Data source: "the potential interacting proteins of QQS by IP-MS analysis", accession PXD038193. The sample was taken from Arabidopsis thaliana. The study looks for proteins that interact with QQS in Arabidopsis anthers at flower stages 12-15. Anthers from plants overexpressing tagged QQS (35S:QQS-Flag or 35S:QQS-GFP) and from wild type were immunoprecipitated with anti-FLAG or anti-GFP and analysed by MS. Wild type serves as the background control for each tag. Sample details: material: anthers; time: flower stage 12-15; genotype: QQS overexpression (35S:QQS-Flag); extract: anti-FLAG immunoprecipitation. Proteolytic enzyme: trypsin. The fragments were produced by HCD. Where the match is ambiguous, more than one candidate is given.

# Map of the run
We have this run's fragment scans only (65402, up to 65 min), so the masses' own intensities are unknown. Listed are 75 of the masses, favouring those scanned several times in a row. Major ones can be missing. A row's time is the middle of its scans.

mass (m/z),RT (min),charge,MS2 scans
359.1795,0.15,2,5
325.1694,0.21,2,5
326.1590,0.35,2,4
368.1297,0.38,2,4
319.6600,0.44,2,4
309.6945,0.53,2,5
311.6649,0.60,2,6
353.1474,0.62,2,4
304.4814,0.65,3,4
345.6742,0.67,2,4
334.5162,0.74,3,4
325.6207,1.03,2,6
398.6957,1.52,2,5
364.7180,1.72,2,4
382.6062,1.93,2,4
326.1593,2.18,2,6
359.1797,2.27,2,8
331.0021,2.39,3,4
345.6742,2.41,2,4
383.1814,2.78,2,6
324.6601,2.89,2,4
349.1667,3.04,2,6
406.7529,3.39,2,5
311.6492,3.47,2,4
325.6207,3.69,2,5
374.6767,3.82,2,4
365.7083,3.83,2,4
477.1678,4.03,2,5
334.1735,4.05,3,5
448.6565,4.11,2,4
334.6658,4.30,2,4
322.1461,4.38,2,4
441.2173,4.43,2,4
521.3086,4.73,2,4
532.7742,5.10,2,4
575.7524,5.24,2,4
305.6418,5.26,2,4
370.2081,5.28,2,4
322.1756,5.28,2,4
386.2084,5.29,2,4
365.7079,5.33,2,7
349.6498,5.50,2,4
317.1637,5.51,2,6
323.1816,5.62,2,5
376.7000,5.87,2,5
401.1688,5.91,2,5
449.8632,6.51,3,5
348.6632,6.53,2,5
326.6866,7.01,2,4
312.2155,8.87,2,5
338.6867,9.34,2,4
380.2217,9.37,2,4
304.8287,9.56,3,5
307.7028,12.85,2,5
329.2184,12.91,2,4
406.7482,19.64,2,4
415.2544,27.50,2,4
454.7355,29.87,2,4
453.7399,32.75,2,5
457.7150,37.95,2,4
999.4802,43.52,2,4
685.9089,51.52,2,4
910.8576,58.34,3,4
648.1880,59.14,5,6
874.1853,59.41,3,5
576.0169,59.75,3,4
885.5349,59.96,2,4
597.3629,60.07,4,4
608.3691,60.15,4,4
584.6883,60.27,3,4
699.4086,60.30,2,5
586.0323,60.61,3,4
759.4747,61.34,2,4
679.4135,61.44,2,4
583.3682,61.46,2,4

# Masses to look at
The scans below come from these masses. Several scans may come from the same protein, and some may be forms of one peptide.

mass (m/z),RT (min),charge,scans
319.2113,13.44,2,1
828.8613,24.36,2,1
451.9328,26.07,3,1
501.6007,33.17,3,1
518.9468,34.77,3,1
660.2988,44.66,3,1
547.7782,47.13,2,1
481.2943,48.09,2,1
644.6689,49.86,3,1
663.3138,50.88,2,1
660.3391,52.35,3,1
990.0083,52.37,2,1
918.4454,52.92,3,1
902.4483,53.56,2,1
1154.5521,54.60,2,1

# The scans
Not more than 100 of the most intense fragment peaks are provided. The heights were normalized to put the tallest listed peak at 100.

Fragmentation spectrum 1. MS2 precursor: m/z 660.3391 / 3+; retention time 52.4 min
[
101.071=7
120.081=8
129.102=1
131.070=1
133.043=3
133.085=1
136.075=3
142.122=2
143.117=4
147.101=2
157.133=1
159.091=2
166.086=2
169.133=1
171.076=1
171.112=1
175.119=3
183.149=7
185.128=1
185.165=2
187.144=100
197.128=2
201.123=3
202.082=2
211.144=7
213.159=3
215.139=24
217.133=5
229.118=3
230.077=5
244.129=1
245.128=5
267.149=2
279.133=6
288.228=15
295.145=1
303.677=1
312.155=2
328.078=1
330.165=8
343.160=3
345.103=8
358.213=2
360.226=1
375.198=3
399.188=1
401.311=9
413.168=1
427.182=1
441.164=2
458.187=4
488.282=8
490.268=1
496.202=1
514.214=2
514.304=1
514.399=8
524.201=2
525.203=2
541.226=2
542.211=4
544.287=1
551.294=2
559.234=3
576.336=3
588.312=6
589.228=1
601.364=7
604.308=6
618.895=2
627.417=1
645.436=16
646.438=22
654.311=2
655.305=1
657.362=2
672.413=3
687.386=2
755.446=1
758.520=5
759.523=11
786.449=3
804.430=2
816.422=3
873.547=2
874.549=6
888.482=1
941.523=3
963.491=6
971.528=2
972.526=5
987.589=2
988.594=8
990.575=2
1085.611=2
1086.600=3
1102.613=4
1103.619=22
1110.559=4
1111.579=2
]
Labelled peaks: y1 (175.119), y3 (375.198), y4 (488.282), y5 (601.364), y6 (672.413), y7 (786.449), b2 (211.144), b6 (657.362), b7 (804.430), a2 (183.149), immonium Q (101.071), immonium F (120.081), immonium C(cam) (133.043)
First choice: IPLFGEFTC(+57.02)QNAILAER
Match confidence: 90%
Other candidates: none
From: hypothetical protein (At1g52510, A0A178W824)
Probable co-eluting peptide: LPFFEVPTGWK (2+, m/z 660.85): b3 (358.213), y5 (588.312), y6 (687.386), y7 (816.422), y8 (963.491), y9 (1110.559)

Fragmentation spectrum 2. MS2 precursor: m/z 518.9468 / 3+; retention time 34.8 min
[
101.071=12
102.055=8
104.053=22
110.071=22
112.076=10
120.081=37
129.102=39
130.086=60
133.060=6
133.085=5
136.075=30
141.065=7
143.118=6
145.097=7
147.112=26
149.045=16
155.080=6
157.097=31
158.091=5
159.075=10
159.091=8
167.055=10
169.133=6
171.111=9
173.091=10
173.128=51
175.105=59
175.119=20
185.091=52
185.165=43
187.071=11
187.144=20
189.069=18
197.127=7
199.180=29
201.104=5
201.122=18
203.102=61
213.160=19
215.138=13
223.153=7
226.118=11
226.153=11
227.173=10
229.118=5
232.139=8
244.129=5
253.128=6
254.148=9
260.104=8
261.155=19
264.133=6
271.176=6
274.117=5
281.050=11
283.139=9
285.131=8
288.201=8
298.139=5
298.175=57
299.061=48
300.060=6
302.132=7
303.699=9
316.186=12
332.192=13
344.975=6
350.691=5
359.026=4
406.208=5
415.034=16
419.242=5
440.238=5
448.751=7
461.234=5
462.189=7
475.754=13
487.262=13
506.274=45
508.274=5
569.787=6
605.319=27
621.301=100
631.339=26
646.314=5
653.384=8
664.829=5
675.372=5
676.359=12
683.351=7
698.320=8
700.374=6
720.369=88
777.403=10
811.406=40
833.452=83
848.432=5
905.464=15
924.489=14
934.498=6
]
Labelled peaks: y1 (147.112), y2 (261.155), y3 (332.192), y4 (461.234), y6 (631.339), y12^2 (664.829), b2 (227.173), b6 (683.351), b7 (811.406), b7^2 (406.208), b8 (924.489), y1-H2O (129.102), y1-NH3 (130.086), y2-NH3 (244.129), a2 (199.180), immonium Q (101.071), immonium E (102.055), immonium H (110.071), immonium F (120.081)
First choice: LIFHGDQILGEANK
Match confidence: 99%
Other candidates: none
From: Beta-amylase 5 (BAM5, P25853)
Probable co-eluting peptide: TTLVDSMLR (2+, m/z 518.28): y1 (175.119), b2 (203.102), y2 (288.201), b3 (316.186), y3 (419.242), y4 (506.274), y5 (621.301), y6 (720.369), y7 (833.452), y8 (934.498)

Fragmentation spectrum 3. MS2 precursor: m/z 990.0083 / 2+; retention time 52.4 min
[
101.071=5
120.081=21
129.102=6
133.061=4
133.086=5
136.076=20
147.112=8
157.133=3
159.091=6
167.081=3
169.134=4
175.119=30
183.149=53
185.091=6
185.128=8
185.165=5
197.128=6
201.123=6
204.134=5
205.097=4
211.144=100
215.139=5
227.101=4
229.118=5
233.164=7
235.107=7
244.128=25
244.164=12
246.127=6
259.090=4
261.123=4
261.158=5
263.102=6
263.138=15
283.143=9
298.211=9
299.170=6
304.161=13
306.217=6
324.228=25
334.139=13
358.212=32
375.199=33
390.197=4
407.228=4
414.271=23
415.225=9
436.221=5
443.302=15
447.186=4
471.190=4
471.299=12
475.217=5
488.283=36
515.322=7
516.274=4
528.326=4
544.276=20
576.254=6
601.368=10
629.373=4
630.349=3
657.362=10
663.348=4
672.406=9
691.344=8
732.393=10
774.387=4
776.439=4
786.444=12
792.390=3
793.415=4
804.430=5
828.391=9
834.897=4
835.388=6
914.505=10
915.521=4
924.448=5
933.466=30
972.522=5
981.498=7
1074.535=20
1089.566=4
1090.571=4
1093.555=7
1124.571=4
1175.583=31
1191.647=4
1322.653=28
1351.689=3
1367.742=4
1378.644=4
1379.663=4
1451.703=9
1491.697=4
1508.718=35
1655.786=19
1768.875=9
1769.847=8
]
Same neutral mass as scan 1, in a different charge state and at about the same time. Recurring here: scan 1's b6, b7, y1, y3, y4, y5, y6 and y7.
Labelled peaks: y1 (175.119), y2 (304.161), y3 (375.199), y4 (488.283), y5 (601.368), y6 (672.406), y7 (786.444), y8 (914.505), y9 (1074.535), y10 (1175.583), y11 (1322.653), y12 (1451.703), y13 (1508.718), y14 (1655.786), y14^2 (828.391), y15 (1768.875), y16^2 (933.466), b2 (211.144), b3 (324.228), b4 (471.299), b6 (657.362), b7 (804.430), b12 (1378.644), y13-NH3 (1491.697), b3-H2O (306.217), a2 (183.149), a4 (443.302), a7 (776.439), parent-NH3^2 (981.498), internal AI-CO (157.133), internal AI (185.128), internal FG (205.097), internal LF-CO (233.164), internal LF (261.158), internal AIL (298.211), internal NAI (299.170), internal FGE (334.139), internal PLF (358.212), internal PLFGE (544.276), internal PLFGEF (691.344), immonium Q (101.071), immonium F (120.081)
First choice: IPLFGEFTC(+57.02)QNAILAER
Match confidence: 99%
Other candidates: none
From: hypothetical protein (At1g52510, A0A178W824)

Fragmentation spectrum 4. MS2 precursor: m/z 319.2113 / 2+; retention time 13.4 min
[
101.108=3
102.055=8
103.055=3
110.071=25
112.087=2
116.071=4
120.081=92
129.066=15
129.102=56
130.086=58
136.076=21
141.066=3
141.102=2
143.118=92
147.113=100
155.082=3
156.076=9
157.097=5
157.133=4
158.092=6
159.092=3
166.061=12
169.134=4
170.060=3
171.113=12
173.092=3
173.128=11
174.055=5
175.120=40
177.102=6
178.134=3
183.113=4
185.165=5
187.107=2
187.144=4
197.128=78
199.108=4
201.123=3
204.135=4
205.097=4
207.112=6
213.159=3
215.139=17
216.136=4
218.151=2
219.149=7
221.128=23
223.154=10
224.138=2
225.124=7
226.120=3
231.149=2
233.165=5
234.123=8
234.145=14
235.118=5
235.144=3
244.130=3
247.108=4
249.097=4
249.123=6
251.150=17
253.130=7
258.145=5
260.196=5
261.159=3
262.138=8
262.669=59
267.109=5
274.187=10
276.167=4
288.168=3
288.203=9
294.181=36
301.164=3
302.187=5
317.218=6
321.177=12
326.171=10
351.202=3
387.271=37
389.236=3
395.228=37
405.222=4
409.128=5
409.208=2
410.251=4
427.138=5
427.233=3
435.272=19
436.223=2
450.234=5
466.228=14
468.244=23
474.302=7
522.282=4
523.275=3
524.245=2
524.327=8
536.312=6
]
Labelled peaks: nothing assigned
First choice: no reliable match

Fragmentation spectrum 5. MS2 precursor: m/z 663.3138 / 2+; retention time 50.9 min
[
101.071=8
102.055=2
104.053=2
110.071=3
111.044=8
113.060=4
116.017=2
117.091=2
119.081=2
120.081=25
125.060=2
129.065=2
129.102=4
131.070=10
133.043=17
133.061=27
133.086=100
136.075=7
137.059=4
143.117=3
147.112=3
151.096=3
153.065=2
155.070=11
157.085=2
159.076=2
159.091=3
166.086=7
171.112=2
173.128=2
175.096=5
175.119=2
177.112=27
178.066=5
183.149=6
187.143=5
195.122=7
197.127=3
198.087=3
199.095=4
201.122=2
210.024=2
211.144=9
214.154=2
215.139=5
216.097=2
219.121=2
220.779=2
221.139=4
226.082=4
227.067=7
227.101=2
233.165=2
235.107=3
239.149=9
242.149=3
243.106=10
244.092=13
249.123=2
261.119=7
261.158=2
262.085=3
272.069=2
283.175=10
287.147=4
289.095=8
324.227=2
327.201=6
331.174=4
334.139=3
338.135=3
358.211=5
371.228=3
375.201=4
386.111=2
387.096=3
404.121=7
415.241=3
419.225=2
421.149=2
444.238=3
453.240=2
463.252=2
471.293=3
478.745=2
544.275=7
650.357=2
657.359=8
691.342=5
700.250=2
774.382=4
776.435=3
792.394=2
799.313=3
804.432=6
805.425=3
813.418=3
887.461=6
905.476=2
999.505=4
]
Compared with scan 1, this peptide measures about 653.38 Da lighter. Shared peaks include scan 1's b2, b6 and b7.
Labelled peaks: y1 (133.061), y2 (261.119), y3 (421.149), b2 (211.144), b3 (324.227), b4 (471.293), b6 (657.359), b7 (804.432), b8 (905.476), y2-H2O (243.106), y2-NH3 (244.092), y3-NH3 (404.121), b8-H2O (887.461), a2 (183.149), a7 (776.435), internal FGE (334.139), internal PLF (358.211), internal PLFGE (544.275), internal PLFGEF (691.342), immonium Q (101.071), immonium E (102.055), immonium F (120.081), immonium C(cam) (133.043)
First choice: IPLFGEFTC(+57.02)QN
Match confidence: 99%
Other candidates: none
From: hypothetical protein (At1g52510, A0A178W824)

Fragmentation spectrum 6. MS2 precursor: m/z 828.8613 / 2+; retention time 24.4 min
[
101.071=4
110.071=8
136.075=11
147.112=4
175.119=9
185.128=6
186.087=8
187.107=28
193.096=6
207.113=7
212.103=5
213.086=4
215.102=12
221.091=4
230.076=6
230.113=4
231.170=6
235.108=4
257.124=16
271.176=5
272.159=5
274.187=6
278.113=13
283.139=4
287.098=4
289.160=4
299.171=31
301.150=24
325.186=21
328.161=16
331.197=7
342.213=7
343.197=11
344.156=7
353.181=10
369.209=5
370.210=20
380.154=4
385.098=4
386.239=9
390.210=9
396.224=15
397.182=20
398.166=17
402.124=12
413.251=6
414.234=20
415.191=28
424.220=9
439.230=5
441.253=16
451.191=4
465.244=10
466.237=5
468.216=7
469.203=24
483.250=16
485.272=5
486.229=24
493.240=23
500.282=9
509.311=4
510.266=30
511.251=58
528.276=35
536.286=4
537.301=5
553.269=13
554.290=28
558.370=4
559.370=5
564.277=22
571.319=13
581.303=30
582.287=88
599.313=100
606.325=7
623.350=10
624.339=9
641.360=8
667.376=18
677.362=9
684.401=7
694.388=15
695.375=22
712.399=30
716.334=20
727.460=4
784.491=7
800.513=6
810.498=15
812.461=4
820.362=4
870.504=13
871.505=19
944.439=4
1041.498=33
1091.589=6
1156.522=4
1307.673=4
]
Labelled peaks: y1 (175.119), y2 (289.160), y3 (390.210), y4 (553.269), y5 (716.334), y7 (944.439), y8 (1041.498), y9 (1156.522), b2 (215.102), a2 (187.107), immonium Y (136.075)
First choice: DVGDNDPDIYYTNR
Match confidence: 90%
Other candidates: none
From: Beta-amylase 5 (BAM5, P25853)

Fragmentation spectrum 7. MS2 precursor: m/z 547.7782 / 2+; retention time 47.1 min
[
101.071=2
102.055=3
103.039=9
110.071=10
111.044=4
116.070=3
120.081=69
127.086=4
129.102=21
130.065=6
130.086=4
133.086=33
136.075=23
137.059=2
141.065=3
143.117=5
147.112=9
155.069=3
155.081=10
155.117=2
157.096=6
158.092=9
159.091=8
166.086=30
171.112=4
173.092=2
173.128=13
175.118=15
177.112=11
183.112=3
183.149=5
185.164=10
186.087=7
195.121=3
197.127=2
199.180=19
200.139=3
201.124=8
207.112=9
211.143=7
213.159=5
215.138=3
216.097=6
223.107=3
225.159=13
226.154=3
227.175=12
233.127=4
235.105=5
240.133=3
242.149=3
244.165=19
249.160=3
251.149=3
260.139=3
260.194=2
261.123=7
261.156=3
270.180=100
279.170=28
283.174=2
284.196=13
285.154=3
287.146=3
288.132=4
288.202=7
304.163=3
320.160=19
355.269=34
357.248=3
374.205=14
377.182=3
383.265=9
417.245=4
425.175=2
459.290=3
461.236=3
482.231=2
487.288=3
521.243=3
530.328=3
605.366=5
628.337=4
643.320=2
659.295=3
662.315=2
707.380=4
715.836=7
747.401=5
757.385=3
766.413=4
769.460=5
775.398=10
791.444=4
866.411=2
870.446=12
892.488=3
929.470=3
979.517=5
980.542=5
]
Labelled peaks: y1 (166.086), y2 (223.107), y3 (320.160), y4 (377.182), b2 (211.143), b3 (374.205), b4 (487.288), b8 (775.398), b10 (929.470), b8-H2O (757.385), a2 (183.149), a8 (747.401), internal PYLS (461.236), immonium F (120.081), immonium Y (136.075)
First choice: LPYLSSGGPGF
Match confidence: 95%
Other candidates: none
From: hypothetical protein (At1g52510, A0A178W824)

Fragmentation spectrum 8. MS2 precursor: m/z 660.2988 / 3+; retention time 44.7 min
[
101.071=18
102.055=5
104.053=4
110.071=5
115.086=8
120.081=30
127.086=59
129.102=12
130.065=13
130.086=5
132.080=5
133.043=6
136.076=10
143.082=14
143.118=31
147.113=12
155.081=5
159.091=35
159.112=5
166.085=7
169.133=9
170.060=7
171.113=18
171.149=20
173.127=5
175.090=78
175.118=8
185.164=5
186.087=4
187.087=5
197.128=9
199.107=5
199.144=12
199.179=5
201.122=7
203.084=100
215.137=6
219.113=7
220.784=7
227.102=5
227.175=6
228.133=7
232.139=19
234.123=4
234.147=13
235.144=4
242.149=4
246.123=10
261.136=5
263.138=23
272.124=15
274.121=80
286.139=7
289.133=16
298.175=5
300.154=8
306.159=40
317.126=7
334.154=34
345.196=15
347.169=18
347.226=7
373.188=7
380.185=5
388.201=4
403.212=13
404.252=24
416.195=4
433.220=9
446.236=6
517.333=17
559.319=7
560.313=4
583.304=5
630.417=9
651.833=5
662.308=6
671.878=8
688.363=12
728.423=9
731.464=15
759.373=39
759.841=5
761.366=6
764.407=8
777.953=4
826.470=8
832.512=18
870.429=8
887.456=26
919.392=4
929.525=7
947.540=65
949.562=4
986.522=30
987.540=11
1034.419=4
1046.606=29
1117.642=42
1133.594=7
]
Labelled peaks: y1 (175.118), y2 (306.159), y3 (403.212), y5 (662.308), y6^2 (380.185), y7 (919.392), b2 (143.082), b3 (272.124), y2-NH3 (289.133), a2 (115.086), immonium Q (101.071), immonium E (102.055), immonium M (104.053), immonium F (120.081), immonium C(cam) (133.043), immonium W (159.091)
First choice: AAEVGQGFWNC(+57.02)PC(+57.02)VPMR
Match confidence: 99%
Other candidates: none
From: Ferredoxin-thioredoxin reductase catalytic chain, chloroplastic (FTRC, Q9SJ89)
Probable co-eluting peptide: AMAVDTTILGLSK (2+, m/z 660.36): y1 (147.113), b2 (203.084), b3 (274.121), y3 (347.226), b4 (373.188), y4 (404.252), y5 (517.333), y6 (630.417), y7 (731.464), y8 (832.512), y9 (947.540), y10 (1046.606), y11 (1117.642)

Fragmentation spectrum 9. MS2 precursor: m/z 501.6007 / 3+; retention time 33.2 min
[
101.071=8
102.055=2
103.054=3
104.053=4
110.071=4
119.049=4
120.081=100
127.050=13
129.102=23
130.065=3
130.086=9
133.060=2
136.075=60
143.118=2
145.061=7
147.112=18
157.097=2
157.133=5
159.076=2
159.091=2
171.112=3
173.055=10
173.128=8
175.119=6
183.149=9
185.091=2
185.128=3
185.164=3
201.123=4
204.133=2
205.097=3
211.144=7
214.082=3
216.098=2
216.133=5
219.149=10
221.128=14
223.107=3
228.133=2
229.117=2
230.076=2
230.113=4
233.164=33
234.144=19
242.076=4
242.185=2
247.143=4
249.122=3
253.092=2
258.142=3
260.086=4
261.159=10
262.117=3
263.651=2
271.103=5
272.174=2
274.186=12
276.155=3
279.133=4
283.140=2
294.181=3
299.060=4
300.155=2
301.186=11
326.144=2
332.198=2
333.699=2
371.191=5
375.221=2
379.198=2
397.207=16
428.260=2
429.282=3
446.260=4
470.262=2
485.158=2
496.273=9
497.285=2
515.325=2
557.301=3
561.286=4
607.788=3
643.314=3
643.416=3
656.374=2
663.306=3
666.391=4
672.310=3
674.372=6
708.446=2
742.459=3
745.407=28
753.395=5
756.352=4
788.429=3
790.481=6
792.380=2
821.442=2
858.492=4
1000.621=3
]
Labelled peaks: y1 (147.112), y2 (204.133), y3 (301.186), y4 (429.282), y6 (643.416), y7 (790.481), y9 (1000.621), b2 (173.055), b3 (230.076), y1-H2O (129.102), y1-NH3 (130.086), b6-H2O (485.158), a2 (145.061), internal DGS-H2O (242.076), internal DGS (260.086), internal DAPL (397.207), immonium F (120.081)
First choice: GDGSDAPLFTLKPGK
Match confidence: 99%
Other candidates: none
From: L-ascorbate oxidase pectinesterase-like protein pollen-specific protein-like (SKS11, Q9LJF2)

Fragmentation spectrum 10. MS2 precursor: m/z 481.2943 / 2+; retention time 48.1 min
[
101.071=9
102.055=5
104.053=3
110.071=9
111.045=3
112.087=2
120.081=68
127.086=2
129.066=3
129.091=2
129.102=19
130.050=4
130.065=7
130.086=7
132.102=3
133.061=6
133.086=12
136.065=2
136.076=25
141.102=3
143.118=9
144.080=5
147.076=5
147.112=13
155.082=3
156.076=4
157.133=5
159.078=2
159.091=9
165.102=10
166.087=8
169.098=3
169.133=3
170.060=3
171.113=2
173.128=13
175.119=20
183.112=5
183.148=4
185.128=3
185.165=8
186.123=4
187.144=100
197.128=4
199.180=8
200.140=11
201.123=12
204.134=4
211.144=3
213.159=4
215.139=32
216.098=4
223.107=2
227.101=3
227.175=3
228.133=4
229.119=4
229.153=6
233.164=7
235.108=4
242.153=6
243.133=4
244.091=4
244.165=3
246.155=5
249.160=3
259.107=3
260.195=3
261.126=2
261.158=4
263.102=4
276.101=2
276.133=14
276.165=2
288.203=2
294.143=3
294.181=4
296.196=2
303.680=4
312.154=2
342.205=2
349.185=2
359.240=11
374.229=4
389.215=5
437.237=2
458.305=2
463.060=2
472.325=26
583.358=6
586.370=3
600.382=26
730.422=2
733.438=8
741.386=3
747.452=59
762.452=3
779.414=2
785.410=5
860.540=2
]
Labelled peaks: y1 (175.119), y2 (246.155), y3 (359.240), y4 (472.325), y5 (600.382), y6 (747.452), y6^2 (374.229), y7 (860.540), b2 (215.139), y5-NH3 (583.358), y6-NH3 (730.422), b2-H2O (197.128), a2 (187.144), internal IA-CO (157.133), internal IA (185.128), internal LI-CO (199.180), internal LI (227.175), internal LF-CO (233.164), internal LF (261.158), internal FQ (276.133), internal LFQ (389.215), immonium Q (101.071), immonium R-NH3 (112.087), immonium F (120.081)
First choice: TLFQLIAR
Match confidence: 99%
Other candidates: none
From: Beta-amylase 5 (BAM5, P25853)

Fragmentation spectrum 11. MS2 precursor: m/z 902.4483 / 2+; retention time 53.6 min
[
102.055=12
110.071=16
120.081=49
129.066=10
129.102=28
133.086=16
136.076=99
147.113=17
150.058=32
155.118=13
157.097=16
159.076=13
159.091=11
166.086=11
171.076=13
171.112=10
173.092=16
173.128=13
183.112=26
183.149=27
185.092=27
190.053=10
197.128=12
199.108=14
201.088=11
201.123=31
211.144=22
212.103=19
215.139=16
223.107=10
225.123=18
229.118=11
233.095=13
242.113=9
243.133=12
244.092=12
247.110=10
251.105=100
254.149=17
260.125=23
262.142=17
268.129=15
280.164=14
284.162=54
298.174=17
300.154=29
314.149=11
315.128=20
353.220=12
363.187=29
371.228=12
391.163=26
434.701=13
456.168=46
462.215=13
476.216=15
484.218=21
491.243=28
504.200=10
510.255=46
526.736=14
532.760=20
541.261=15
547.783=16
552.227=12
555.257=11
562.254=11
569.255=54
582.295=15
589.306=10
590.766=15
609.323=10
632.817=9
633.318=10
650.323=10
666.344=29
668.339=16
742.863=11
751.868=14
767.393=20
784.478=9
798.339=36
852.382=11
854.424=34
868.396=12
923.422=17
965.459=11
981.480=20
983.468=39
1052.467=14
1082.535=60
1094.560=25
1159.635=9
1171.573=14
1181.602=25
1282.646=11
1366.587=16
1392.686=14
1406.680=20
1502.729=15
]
Labelled peaks: y1 (150.058), y2 (251.105), y11 (1171.573), y14 (1502.729), y14^2 (751.868), b2 (201.123), b6 (633.318), b12 (1282.646), y2-H2O (233.095), y4-H2O (391.163), y14-H2O^2 (742.863), b2-H2O (183.112), b3-H2O (284.162), b12-H2O^2 (632.817), a2 (173.128), internal SAT-H2O (242.113), internal SAT (260.125), immonium H (110.071), immonium F (120.081)
First choice: LSTPSFGDLNHLISATM
Match confidence: 75%
Other candidates: none
From: Tubulin beta-7 chain (TUBB7, P29515) (or a close relative), if the peptide is right

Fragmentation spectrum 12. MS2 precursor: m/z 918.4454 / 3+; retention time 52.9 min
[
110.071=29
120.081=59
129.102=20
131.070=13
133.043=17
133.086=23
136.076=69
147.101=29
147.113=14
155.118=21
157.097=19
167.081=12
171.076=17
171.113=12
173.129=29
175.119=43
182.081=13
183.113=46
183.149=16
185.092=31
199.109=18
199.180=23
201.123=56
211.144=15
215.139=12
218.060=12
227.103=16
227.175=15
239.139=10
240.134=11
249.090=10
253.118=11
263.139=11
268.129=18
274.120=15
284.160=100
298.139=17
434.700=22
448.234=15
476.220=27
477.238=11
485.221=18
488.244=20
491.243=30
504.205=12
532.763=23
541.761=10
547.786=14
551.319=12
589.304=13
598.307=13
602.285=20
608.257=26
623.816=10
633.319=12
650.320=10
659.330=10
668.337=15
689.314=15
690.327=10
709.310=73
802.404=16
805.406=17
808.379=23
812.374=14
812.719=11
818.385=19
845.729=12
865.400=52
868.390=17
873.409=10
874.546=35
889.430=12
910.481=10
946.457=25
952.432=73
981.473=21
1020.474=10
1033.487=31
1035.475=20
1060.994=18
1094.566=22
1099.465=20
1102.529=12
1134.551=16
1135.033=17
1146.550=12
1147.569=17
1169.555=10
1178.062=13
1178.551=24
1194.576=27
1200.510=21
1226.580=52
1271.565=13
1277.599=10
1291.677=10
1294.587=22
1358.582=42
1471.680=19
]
Labelled peaks: y1 (175.119), y3 (448.234), y4 (608.257), y5 (709.310), y6 (808.379), y7 (865.400), y8 (952.432), y9 (1099.465), y10 (1200.510), y11 (1271.565), y12 (1358.582), y13 (1471.680), y19^2 (1060.994), y22^2 (1226.580), b2 (201.123), b6 (633.319), b11 (1169.555), y9-CH4SO (1035.475), y12-CH4SO (1294.587), y22-CH4SO^2 (1194.576), b2-H2O (183.113), b3-H2O (284.160), a2 (173.129), internal PSFGD (504.205), immonium H (110.071), immonium F (120.081), immonium C(cam) (133.043)
First choice: LSTPSFGDLNHLISATM(+15.99)SGVTC(+57.02)C(+57.02)LR
Match confidence: 99%
Other candidates: none
From: Tubulin beta-7 chain (TUBB7, P29515)

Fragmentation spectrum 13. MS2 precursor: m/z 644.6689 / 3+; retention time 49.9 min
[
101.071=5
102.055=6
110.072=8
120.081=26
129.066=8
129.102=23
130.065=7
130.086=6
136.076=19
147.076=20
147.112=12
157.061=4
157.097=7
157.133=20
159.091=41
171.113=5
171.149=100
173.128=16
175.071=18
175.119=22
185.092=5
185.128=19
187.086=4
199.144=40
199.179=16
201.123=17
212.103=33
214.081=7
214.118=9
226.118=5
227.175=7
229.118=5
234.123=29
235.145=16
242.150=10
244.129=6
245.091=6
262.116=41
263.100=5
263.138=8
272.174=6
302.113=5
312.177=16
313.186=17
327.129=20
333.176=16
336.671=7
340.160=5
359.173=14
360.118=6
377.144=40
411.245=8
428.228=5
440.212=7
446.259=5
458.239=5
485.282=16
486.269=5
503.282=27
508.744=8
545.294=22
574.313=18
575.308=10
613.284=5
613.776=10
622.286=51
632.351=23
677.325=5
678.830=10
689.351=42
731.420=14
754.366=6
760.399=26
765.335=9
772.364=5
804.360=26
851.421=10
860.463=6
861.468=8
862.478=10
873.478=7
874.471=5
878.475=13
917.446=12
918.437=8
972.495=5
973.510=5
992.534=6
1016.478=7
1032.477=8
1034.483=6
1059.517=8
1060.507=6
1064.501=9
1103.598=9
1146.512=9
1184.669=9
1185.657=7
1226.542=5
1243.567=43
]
Labelled peaks: y1 (147.112), y3 (333.176), y4 (446.259), y5 (503.282), y6 (689.351), y7 (760.399), y8 (873.478), y11 (1184.669), b2 (175.071), b10 (1059.517), y1-H2O (129.102), y1-NH3 (130.086), y2-H2O (244.129), y6-NH3^2 (336.671), b2-H2O (157.061), b3-H2O (214.081), a2 (147.076), immonium W (159.091)
First choice: SSGSWDKPTLLAWGIADK
Match confidence: 99%
Other candidates: none
From: hypothetical protein (At1g52510, A0A178W824)

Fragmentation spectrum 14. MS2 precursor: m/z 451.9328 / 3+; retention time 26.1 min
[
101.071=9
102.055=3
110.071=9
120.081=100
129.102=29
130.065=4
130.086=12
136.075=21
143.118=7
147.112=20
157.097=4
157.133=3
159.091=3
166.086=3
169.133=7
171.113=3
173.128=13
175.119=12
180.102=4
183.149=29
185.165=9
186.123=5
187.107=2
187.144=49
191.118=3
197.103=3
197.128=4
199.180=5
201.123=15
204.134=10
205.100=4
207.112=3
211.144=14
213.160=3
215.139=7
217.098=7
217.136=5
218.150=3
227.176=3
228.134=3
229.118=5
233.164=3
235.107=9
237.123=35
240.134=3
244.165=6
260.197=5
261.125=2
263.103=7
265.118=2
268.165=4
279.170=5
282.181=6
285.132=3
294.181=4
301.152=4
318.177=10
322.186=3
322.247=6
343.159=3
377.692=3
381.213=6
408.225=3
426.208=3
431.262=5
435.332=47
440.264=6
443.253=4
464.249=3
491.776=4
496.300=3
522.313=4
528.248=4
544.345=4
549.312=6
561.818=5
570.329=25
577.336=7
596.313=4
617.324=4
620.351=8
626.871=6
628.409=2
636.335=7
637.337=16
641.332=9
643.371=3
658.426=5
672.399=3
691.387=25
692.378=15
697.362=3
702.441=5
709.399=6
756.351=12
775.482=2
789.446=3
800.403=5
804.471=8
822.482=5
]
Labelled peaks: y1 (147.112), y2 (204.134), y3 (318.177), y4 (431.262), y5 (544.345), y11^2 (570.329), y12^2 (626.871), b2 (215.139), b7 (697.362), y1-H2O (129.102), y1-NH3 (130.086), y2-H2O (186.123), y2-NH3 (187.107), y3-NH3 (301.152), y11-NH3^2 (561.818), b2-H2O (197.128), a2 (187.144), a3 (244.165)
First choice: TLGRPDGILINGK
Match confidence: 75%
Other candidates: TIGRPDGILINGK [25%]
I/L variants: identical fragment masses.
From: L-ascorbate oxidase pectinesterase-like protein pollen-specific protein-like (SKS11, Q9LJF2)

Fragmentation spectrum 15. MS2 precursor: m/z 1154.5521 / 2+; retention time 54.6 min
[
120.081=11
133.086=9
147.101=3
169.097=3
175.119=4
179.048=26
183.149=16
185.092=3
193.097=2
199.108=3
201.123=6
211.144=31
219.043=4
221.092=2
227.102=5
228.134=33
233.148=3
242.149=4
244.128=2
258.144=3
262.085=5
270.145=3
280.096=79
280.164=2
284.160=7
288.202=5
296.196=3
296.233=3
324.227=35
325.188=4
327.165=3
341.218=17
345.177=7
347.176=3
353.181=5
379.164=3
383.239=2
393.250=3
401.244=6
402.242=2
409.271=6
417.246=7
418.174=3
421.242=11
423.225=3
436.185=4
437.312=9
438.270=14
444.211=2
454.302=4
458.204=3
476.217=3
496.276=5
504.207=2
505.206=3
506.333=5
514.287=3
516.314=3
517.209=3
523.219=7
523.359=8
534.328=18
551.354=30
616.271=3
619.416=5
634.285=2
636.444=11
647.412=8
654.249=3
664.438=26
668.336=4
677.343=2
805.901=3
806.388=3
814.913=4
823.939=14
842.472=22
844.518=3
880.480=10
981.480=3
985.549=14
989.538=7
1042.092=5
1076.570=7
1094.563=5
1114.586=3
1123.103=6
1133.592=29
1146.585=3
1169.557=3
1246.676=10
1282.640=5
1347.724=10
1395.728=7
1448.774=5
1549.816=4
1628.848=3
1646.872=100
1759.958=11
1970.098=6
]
Labelled peaks: y1 (179.048), y2 (280.096), y3 (379.164), y4 (436.185), y5 (523.219), b2 (201.123), b11 (1169.557), b12 (1282.640), b13 (1395.728), y2-H2O (262.085), y4-H2O (418.174), y5-H2O (505.206), b3-H2O (284.160), immonium F (120.081)
First choice: LSTPSFGDLNHLISATMSGVTC(+57.02)
Match confidence: 90%
Other candidates: none
From: Tubulin beta-7 chain (TUBB7, P29515) (or a close relative)

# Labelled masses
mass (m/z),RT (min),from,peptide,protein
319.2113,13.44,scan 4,no label,-
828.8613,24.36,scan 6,DVGDNDPDIYYTNR,BAM5
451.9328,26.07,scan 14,TLGRPDGILINGK (I or L uncertain),SKS11
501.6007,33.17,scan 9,GDGSDAPLFTLKPGK,SKS11
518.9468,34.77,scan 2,LIFHGDQILGEANK,BAM5
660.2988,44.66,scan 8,AAEVGQGFWNC(+57.02)PC(+57.02)VPMR,FTRC
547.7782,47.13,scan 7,LPYLSSGGPGF,hypothetical protein (A0A178W824)
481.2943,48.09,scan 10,TLFQLIAR,BAM5
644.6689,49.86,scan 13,SSGSWDKPTLLAWGIADK,hypothetical protein (A0A178W824)
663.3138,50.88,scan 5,IPLFGEFTC(+57.02)QN,hypothetical protein (A0A178W824)
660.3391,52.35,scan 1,IPLFGEFTC(+57.02)QNAILAER,hypothetical protein (A0A178W824)
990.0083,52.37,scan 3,IPLFGEFTC(+57.02)QNAILAER,hypothetical protein (A0A178W824)
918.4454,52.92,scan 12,LSTPSFGDLNHLISATM(+15.99)SGVTC(+57.02)C(+57.02)LR,TUBB7
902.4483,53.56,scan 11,LSTPSFGDLNHLISATM (uncertain),"TUBB7 (or a close relative), if the peptide is right"
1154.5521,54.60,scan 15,LSTPSFGDLNHLISATMSGVTC(+57.02),TUBB7 (or a close relative)

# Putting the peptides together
- Scans 1, 3, 5, 7 and 13: 4 peptides of hypothetical protein (At1g52510, A0A178W824). These scans cover residues 248-264, 284-294 and 317-334 of its 380 residues.
- Scans 2, 6 and 10: 3 peptides of Beta-amylase 5 (BAM5, P25853). These scans cover residues 77-84, 116-129 and 273-286 of its 498 residues.
- Scans 9 and 14: 2 peptides of L-ascorbate oxidase pectinesterase-like protein pollen-specific protein-like (SKS11, Q9LJF2). These scans cover residues 185-197 and 201-215 of its 554 residues.
- Scans 12 and 15: 2 peptides of Tubulin beta-7 chain (TUBB7, P29515). These scans cover residues 217-241 of its 449 residues. 1 of the peptides could also come from a close relative. Scan 11 may belong here too.